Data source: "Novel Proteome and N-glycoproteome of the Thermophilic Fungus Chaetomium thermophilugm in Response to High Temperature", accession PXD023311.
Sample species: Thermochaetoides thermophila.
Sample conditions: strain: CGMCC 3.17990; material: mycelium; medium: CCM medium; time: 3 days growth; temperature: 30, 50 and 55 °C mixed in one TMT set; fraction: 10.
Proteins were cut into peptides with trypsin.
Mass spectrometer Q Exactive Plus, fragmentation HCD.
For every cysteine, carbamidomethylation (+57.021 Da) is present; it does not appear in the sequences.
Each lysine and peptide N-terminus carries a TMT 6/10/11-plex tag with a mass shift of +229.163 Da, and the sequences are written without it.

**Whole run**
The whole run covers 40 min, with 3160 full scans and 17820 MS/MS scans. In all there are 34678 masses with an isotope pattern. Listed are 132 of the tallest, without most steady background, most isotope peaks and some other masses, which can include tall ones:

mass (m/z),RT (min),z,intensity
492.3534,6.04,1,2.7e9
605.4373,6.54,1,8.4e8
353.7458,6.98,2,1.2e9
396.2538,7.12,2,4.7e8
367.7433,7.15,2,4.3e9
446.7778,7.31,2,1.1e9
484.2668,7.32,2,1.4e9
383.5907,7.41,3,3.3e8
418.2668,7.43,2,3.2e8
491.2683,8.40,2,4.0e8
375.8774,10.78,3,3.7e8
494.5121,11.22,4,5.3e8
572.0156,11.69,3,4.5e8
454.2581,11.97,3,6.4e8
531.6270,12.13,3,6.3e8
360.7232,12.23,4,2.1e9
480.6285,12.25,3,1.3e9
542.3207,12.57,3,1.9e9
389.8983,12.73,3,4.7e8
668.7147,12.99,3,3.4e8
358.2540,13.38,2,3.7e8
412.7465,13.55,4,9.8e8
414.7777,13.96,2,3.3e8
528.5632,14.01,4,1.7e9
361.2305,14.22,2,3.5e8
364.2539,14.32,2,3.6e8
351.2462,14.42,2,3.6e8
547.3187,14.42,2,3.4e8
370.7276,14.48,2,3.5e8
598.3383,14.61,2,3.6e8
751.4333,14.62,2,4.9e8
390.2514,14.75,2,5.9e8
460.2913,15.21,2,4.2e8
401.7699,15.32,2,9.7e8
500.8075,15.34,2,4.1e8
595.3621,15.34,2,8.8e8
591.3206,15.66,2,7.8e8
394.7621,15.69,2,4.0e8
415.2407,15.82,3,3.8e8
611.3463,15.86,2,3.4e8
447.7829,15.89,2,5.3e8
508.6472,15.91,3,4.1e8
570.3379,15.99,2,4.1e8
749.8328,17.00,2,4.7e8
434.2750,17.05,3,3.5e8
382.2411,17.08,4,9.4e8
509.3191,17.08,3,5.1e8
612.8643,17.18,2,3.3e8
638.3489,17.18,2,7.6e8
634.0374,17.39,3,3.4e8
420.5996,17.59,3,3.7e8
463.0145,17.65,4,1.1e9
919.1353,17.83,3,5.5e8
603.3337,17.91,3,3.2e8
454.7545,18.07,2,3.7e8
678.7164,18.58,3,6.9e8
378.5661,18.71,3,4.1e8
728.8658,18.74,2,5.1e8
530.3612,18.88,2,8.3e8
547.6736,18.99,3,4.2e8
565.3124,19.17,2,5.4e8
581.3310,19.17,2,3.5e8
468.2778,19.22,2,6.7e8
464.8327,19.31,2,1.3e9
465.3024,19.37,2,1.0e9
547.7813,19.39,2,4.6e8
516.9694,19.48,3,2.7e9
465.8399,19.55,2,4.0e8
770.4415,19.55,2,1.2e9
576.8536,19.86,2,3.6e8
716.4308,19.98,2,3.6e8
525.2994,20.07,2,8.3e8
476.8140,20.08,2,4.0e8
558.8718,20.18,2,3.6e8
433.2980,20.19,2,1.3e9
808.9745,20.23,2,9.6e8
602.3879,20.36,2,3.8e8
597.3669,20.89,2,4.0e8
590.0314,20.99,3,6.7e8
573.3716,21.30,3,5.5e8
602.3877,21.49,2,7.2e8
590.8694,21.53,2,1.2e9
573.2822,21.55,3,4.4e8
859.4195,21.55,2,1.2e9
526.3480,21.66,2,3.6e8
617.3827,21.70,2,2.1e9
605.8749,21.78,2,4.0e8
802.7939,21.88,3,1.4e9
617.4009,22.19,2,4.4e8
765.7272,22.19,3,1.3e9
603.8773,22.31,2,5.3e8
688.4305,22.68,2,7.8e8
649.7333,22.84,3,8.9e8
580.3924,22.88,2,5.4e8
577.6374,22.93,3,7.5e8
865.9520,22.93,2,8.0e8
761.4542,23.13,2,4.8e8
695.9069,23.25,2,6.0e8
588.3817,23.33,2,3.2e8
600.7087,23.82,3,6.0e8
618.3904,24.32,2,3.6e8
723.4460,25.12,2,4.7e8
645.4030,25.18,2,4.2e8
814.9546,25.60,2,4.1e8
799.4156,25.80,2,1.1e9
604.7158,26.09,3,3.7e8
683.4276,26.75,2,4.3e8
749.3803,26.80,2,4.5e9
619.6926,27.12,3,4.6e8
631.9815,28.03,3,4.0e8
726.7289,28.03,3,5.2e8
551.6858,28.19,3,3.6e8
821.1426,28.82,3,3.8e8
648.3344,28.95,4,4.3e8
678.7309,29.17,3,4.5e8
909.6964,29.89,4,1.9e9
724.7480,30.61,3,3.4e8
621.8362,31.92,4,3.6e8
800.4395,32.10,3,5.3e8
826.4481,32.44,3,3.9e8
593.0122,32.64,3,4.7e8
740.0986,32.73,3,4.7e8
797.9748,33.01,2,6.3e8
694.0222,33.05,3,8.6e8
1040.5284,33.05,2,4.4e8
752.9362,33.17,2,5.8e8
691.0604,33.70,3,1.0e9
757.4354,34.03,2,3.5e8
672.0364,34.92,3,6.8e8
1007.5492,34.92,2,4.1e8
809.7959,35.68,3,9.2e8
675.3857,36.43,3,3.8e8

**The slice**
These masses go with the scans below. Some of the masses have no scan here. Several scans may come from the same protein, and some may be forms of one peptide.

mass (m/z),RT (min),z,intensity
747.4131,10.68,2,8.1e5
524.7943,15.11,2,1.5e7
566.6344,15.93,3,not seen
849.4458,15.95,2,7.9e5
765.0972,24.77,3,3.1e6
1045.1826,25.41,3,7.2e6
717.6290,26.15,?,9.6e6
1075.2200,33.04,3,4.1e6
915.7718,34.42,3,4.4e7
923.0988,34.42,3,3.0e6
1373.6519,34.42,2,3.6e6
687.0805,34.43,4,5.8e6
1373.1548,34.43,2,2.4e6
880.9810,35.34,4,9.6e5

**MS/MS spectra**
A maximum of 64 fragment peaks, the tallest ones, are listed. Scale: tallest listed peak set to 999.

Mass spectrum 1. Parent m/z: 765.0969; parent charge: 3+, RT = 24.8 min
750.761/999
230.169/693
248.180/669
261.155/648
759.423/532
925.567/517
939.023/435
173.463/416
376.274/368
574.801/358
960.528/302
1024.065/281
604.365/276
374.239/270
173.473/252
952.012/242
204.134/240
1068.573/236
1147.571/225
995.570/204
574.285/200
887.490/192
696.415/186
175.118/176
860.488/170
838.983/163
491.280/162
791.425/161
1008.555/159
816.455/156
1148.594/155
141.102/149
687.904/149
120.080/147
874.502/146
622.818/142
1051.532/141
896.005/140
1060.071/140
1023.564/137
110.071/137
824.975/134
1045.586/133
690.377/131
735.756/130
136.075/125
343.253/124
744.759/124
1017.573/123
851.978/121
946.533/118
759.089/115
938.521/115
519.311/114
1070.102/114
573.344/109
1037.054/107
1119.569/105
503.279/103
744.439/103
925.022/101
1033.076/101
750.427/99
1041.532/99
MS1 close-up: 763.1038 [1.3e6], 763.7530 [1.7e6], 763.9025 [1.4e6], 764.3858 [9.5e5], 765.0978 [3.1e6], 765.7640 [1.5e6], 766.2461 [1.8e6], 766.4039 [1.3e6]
Interpreted peaks: none
Candidate: not identified

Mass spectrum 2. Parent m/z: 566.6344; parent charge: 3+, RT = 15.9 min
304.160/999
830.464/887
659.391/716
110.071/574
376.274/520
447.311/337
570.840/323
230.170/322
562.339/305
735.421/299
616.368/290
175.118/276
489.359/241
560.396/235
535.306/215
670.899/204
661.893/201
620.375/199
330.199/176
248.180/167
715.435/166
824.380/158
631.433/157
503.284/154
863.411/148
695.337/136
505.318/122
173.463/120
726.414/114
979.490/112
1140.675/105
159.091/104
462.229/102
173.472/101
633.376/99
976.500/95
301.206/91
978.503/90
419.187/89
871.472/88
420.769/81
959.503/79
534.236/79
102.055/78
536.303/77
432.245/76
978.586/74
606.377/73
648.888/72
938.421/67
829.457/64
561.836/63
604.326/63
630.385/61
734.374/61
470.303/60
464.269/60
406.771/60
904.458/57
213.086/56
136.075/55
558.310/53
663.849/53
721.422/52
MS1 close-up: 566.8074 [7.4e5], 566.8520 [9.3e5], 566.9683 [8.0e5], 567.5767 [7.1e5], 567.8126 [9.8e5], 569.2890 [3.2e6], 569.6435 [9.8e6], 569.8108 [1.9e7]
Interpreted peaks: imm. E (102.055), imm. Y (136.075), intact tag (230.170), y1+ (376.274), b2+ (464.269), y2+ (489.359), b3+ (535.306), y3+ (560.396), y4+ (631.433), b4+ (695.337), b5+ (824.380), b6+ (938.421)
Candidate: YAACENEAAIK
Confidence: very high
Other candidates: none found

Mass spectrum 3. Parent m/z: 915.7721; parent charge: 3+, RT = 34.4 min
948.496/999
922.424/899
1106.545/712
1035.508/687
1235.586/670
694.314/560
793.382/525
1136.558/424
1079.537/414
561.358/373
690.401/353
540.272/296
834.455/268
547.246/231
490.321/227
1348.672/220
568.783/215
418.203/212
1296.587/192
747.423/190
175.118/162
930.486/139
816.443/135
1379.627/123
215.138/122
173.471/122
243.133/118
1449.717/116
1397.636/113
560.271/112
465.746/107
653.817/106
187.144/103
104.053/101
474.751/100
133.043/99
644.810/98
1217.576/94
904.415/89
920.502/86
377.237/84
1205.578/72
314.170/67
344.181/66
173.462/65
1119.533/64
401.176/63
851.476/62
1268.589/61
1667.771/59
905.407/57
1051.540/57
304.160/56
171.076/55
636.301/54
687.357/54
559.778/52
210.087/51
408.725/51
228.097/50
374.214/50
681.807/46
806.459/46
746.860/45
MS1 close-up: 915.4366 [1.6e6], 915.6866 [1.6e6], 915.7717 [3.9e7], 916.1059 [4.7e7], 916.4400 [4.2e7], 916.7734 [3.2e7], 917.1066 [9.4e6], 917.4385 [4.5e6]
Interpreted peaks: imm. M (104.053), imm. C(cam) (133.043), y1+ (175.118), int. TL-CO (187.144), int. TL (215.138), int. LE (243.133), y2+ (304.160), int. IAE (314.170), int. TLE (344.181), b1+ (377.237), y3-NH3+ (401.176), y3+ (418.203), b2+ (490.321), y4+ (547.246), b3+ (561.358), b4+ (690.401), y5+ (694.314), b5+ (747.423), y6+ (793.382), a6+ (806.459), b6-H2O+ (816.443), b6+ (834.455), y7-H2O+ (904.415), a7+ (920.502), y7+ (922.424), b7-H2O+ (930.486), b7+ (948.496), y8+ (1035.508), a8+ (1051.540), b8+ (1079.537), y9+ (1106.545), b9-NH3+ (1119.533), b9+ (1136.558), y10-H2O+ (1217.576), y10+ (1235.586), a10+ (1268.589), b10+ (1296.587), y11+ (1348.672), b11-H2O+ (1379.627), b11+ (1397.636), y12+ (1449.717)
Candidate: FIAEGSNMGCTLEAIEVFENER
Confidence: very high
Other candidates: none found

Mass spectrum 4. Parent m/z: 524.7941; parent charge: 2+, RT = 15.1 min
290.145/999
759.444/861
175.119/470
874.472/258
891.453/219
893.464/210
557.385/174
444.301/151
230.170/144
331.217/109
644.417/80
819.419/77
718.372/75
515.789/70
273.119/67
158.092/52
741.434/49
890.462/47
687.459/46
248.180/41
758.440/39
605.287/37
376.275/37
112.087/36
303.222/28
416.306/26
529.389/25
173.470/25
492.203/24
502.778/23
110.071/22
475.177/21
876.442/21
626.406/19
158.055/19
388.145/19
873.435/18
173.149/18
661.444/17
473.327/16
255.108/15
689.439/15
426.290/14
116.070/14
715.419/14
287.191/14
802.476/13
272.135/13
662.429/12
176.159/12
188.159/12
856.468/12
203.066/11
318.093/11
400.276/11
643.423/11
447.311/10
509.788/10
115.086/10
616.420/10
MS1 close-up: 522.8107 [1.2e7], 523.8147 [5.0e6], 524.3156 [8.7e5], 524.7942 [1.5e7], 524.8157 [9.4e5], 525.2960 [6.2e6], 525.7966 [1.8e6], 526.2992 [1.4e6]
Interpreted peaks: imm. R-NH3 (112.087), y1-NH3+ (158.092), y1+ (175.119), int. SD (203.066), intact tag (230.170), y2-H2O+ (272.135), y2-NH3+ (273.119), y2+ (290.145), a1+ (303.222), int. SDD (318.093), b1+ (331.217), y3-NH3+ (388.145), a2+ (416.306), b2-H2O+ (426.290), b2+ (444.301), y4-NH3+ (475.177), y4+ (492.203), parent-H2O++ (515.789), a3+ (529.389), b3+ (557.385), y5+ (605.287), a4+ (616.420), b4-H2O+ (626.406), b4+ (644.417), y6+ (718.372), b5-H2O+ (741.434), b5+ (759.444), b6+ (874.472)
Candidate: TILSDDR
Confidence: moderate
Other candidates: none found

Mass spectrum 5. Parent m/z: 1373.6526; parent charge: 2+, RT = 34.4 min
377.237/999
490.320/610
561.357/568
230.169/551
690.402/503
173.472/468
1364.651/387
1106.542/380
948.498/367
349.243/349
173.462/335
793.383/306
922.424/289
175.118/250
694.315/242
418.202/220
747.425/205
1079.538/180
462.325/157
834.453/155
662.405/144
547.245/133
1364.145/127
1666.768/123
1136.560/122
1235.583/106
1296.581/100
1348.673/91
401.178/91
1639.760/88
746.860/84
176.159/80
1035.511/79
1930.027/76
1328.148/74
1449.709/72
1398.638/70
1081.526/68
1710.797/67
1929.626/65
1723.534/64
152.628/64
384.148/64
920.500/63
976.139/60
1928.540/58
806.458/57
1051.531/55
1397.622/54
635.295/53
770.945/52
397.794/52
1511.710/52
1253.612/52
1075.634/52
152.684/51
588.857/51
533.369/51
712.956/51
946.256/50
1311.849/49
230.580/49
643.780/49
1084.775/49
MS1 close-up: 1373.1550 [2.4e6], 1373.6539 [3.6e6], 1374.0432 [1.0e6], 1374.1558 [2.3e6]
Interpreted peaks: y1+ (175.118), intact tag (230.169), a1+ (349.243), b1+ (377.237), y3-NH3+ (401.178), y3+ (418.202), a2+ (462.325), b2+ (490.320), a3+ (533.369), y4+ (547.245), b3+ (561.357), a4+ (662.405), b4+ (690.402), y5+ (694.315), b5+ (747.425), y6+ (793.383), a6+ (806.458), b6+ (834.453), a7+ (920.500), y7+ (922.424), b7+ (948.498), y8+ (1035.511), b8+ (1079.538), y9+ (1106.542), b9+ (1136.560), y10+ (1235.583), b10+ (1296.581), y11+ (1348.673), parent-H2O++ (1364.145), parent-NH3++ (1364.651), b11+ (1397.622), y12+ (1449.709), b13+ (1639.760), y14+ (1666.768), b14+ (1710.797)
Candidate: FIAEGSNMGCTLEAIEVFENER as its M+1 isotope
Confidence: very high
Other candidates: none found

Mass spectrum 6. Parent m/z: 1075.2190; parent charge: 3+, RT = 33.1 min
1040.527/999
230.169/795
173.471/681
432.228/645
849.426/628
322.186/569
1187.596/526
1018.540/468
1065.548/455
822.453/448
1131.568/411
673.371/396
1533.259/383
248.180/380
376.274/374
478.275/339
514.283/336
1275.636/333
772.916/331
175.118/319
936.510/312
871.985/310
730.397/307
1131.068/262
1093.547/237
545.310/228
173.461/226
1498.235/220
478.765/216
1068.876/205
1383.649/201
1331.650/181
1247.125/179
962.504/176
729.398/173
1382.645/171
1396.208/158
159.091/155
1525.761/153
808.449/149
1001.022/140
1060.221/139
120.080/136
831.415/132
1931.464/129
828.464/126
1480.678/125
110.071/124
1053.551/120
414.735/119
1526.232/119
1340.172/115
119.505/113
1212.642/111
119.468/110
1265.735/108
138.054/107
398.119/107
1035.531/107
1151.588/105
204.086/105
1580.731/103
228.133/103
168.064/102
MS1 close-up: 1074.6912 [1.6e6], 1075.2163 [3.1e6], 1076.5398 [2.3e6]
Interpreted peaks: imm. F (120.080), y1+ (175.118), intact tag (230.169), y2+ (322.186), b2+ (432.228), b3+ (545.310), b4+ (673.371), b5+ (730.397), b11++ (772.916), b12++ (822.453), y7-H2O+ (831.415), y7+ (849.426), b13++ (871.985), b14++ (936.510), y8+ (962.504), b15++ (1001.022), y15++ (1018.540), b16++ (1065.548), parent-H2O+++ (1068.876), y9+ (1093.547), b17++ (1131.068), b17++ isotope (1131.568), y20++ (1247.125), y21++ (1275.636), y23++ (1396.208), y12+ (1480.678)
Candidate: SDLQGPGSTDKVVEEEMLPVMAEFR as its M+1 isotope
Confidence: very high
Other candidates: none found

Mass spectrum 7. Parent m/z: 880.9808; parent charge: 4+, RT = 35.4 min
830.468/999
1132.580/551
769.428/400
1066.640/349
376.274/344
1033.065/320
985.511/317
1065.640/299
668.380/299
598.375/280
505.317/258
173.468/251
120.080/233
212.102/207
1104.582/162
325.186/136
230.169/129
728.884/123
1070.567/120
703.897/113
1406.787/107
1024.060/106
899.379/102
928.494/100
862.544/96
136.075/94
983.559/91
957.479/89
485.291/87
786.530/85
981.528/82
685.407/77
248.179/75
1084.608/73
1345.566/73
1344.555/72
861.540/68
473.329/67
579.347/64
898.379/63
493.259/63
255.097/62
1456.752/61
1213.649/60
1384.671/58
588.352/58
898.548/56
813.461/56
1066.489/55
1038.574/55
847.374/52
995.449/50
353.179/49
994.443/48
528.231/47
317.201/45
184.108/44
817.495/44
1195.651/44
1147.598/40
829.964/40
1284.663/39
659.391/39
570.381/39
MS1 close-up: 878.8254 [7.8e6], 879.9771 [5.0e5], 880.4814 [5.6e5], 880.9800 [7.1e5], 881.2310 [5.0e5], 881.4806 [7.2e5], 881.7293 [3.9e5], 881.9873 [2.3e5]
Interpreted peaks: imm. F (120.080), imm. Y (136.075), int. PN-CO (184.108), int. PN (212.102), intact tag (230.169), b1+ (317.201), int. PNL (325.186), int. PPGT (353.179), y1+ (376.274), b3+ (485.291), y2+ (505.317), a4+ (570.381), int. PPGTLL (579.347), b4+ (598.375), y3+ (668.380), b5+ (685.407), y4+ (769.428), b6+ (813.461), b7+ (928.494), y6+ (983.559), b8+ (985.511), y17-H2O++ (1024.060), y17++ (1033.065), y7+ (1084.608), a9+ (1104.582), b9+ (1132.580), y8+ (1213.649), b12+ (1456.752)
Candidate: SPAISQDGFPNLPPGTLLSSVETTLTYEK
Confidence: high
Other candidates: none found

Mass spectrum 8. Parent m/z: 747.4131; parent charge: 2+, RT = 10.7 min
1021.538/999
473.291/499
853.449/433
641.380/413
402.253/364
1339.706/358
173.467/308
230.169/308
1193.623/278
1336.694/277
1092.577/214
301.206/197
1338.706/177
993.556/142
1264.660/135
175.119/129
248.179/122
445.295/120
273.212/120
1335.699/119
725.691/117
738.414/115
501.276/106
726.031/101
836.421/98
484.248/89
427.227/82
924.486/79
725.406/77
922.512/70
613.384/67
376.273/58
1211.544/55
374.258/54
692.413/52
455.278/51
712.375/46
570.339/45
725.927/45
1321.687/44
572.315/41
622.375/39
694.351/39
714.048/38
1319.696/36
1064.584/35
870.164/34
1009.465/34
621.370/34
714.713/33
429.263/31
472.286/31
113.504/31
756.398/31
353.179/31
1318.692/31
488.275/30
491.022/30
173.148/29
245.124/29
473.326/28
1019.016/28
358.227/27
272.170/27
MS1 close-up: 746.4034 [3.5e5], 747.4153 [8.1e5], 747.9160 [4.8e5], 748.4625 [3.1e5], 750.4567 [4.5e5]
Interpreted peaks: y1+ (175.119), intact tag (230.169), y2-NH3+ (245.124), a1+ (273.212), b1+ (301.206), int. APPS (353.179), a2+ (374.258), b2+ (402.253), y9++ (427.227), a3+ (445.295), b3-H2O+ (455.278), b3+ (473.291), y5-NH3+ (484.248), y5+ (501.276), b4+ (570.339), y6+ (572.315), a5+ (613.384), b5+ (641.380), parent-H2O++ (738.414), y8+ (756.398), y9-NH3+ (836.421), y9+ (853.449), b8+ (922.512), y10+ (924.486), b9+ (993.556), y11+ (1021.538), y12+ (1092.577), y13+ (1193.623)
Candidate: ATAPAPPSAPAASR
Confidence: very high
Other candidates: none found

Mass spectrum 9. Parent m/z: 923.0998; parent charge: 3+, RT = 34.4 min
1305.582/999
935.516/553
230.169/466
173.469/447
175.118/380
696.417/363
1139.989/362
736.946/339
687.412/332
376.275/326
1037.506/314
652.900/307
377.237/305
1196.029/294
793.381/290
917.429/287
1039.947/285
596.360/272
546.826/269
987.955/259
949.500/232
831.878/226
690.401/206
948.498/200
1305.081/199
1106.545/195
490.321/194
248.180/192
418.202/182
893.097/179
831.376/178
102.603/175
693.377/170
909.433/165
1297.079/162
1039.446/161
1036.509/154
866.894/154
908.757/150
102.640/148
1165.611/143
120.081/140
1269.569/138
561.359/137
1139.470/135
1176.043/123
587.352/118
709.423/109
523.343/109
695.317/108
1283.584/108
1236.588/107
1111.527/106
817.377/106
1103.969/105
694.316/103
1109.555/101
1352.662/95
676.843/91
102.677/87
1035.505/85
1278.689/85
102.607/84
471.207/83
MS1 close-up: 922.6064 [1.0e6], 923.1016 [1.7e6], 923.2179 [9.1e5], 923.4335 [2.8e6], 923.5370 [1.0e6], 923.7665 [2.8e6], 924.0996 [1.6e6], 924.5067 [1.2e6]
Against scan 3, this peptide measures about 21.98 Da heavier. Recurring here: scan 3's b4+, b7+, y1+, y3+, y5+, y6+, y8+ and y9+.
Interpreted peaks: imm. F (120.081), y1+ (175.118), intact tag (230.169), b1+ (377.237), y3+ (418.202), b2+ (490.321), b3+ (561.359), b4+ (690.401), y5+ (694.316), y6+ (793.381), parent-NH3+++ (917.429), b7+ (948.498), b7+ isotope (949.500), y8+ (1035.505), y18++ (1039.446), y18++ isotope (1039.947), y19++ (1103.969), y9+ (1106.545), y21++ (1196.029)
Candidate: FIAEGSNMGCTLEAIEVFENER with a sodium ion in place of a proton (+21.982 Da) (unlocalised)
Confidence: high
Other candidates: none found

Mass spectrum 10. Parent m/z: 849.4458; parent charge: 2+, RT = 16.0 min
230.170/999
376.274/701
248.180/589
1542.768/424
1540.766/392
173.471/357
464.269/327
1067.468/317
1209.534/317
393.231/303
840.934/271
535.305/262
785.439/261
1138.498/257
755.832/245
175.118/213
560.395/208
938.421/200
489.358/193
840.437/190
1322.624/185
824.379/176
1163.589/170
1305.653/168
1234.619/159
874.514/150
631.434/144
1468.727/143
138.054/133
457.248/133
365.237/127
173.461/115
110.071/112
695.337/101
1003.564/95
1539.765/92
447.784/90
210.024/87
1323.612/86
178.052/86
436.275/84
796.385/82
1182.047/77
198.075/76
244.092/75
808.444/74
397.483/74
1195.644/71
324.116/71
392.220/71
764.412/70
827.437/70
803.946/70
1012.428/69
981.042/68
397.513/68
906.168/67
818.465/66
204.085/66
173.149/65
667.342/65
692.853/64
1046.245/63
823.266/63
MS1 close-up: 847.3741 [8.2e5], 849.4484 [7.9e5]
Same neutral mass as scan 2, at another charge and at about the same time. Recurring here: scan 2's b3+, b4+, b5+, b6+, y1+, y2+, y3+ and y4+.
Interpreted peaks: intact tag (230.170), int. EN (244.092), a1+ (365.237), y1+ (376.274), b1+ (393.231), a2+ (436.275), b2+ (464.269), y2+ (489.358), b3+ (535.305), y3+ (560.395), y4+ (631.434), a4+ (667.342), b4+ (695.337), a5+ (796.385), b5+ (824.379), parent-H2O++ (840.437), parent-NH3++ (840.934), y6+ (874.514), b6+ (938.421), y7+ (1003.564), b7+ (1067.468), b8+ (1138.498), y8+ (1163.589), b9+ (1209.534), y9+ (1234.619), y10+ (1305.653), b10+ (1322.624)
Candidate: YAACENEAAIK
Confidence: very high
Other candidates: none found

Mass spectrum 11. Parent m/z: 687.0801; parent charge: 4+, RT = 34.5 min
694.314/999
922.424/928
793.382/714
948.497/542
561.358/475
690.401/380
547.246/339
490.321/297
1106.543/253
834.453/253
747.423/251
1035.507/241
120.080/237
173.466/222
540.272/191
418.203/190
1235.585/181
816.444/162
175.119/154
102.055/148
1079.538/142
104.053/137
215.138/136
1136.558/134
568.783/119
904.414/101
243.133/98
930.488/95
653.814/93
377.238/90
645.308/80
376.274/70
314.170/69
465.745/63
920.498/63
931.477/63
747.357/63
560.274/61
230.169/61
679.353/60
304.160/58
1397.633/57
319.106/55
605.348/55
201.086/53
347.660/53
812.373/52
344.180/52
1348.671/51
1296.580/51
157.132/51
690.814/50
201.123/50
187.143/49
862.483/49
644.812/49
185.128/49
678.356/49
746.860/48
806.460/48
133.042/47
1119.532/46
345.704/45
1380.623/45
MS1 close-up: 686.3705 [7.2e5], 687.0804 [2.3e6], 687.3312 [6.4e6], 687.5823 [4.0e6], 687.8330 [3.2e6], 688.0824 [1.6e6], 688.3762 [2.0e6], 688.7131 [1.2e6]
The same neutral mass as scan 3, in a different charge state and at about the same time. Recurring here: scan 3's y4+, y5+, y6+, y7+, y8+, y9+, y10+ and y11+.
Interpreted peaks: imm. E (102.055), imm. M (104.053), imm. F (120.080), imm. C(cam) (133.042), int. IA-CO (157.132), y1+ (175.119), int. IA (185.128), int. TL-CO (187.143), int. AE (201.086), int. TL (215.138), intact tag (230.169), int. LE (243.133), y2+ (304.160), int. IAE (314.170), int. GCT (319.106), int. TLE (344.180), y5++ (347.660), b1+ (377.238), y3+ (418.203), b2+ (490.321), y4+ (547.246), b3+ (561.358), b4+ (690.401), y5+ (694.314), b5+ (747.423), y6+ (793.382), a6+ (806.460), b6-H2O+ (816.444), b6+ (834.453), y7-H2O+ (904.414), a7+ (920.498), y7+ (922.424), b7-H2O+ (930.488), b7-NH3+ (931.477), b7+ (948.497), y8+ (1035.507), b8+ (1079.538), y9+ (1106.543), b9-NH3+ (1119.532), b9+ (1136.558), y10+ (1235.585), b10+ (1296.580), y11+ (1348.671), b11+ (1397.633)
Candidate: FIAEGSNMGCTLEAIEVFENER
Confidence: very high
Other candidates: none found

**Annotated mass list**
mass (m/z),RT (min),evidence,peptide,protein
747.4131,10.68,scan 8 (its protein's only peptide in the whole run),ATAPAPPSAPAASR,HhH-GPD domain-containing protein (G0SEF5) (rests on one peptide)
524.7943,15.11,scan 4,TILSDDR (uncertain),-
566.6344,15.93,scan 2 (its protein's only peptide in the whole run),YAACENEAAIK,TSR3 (rests on one peptide)
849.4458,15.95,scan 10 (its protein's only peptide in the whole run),YAACENEAAIK,TSR3 (rests on one peptide)
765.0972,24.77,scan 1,unknown,-
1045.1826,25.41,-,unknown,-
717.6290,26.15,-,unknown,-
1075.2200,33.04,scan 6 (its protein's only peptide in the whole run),SDLQGPGSTDKVVEEEMLPVMAEFR as its M+1 isotope,Mitochondrial Rho GTPase (G0S8Z5) (rests on one peptide)
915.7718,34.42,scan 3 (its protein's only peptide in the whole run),FIAEGSNMGCTLEAIEVFENER,Glutamate dehydrogenase (G0S7F6) (rests on one peptide)
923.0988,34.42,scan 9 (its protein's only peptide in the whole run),FIAEGSNMGCTLEAIEVFENER with a sodium ion in place of a proton (+21.982 Da) (unlocalised),Glutamate dehydrogenase (G0S7F6) (rests on one peptide)
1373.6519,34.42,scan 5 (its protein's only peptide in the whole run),FIAEGSNMGCTLEAIEVFENER as its M+1 isotope,Glutamate dehydrogenase (G0S7F6) (rests on one peptide)
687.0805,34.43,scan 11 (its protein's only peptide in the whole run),FIAEGSNMGCTLEAIEVFENER,Glutamate dehydrogenase (G0S7F6) (rests on one peptide)
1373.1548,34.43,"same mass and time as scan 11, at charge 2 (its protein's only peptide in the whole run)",FIAEGSNMGCTLEAIEVFENER,Glutamate dehydrogenase (G0S7F6) (rests on one peptide)
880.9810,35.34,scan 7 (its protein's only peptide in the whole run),SPAISQDGFPNLPPGTLLSSVETTLTYEK,Long-chain fatty-acid-CoA ligase-like protein (G0S1U5) (rests on one peptide)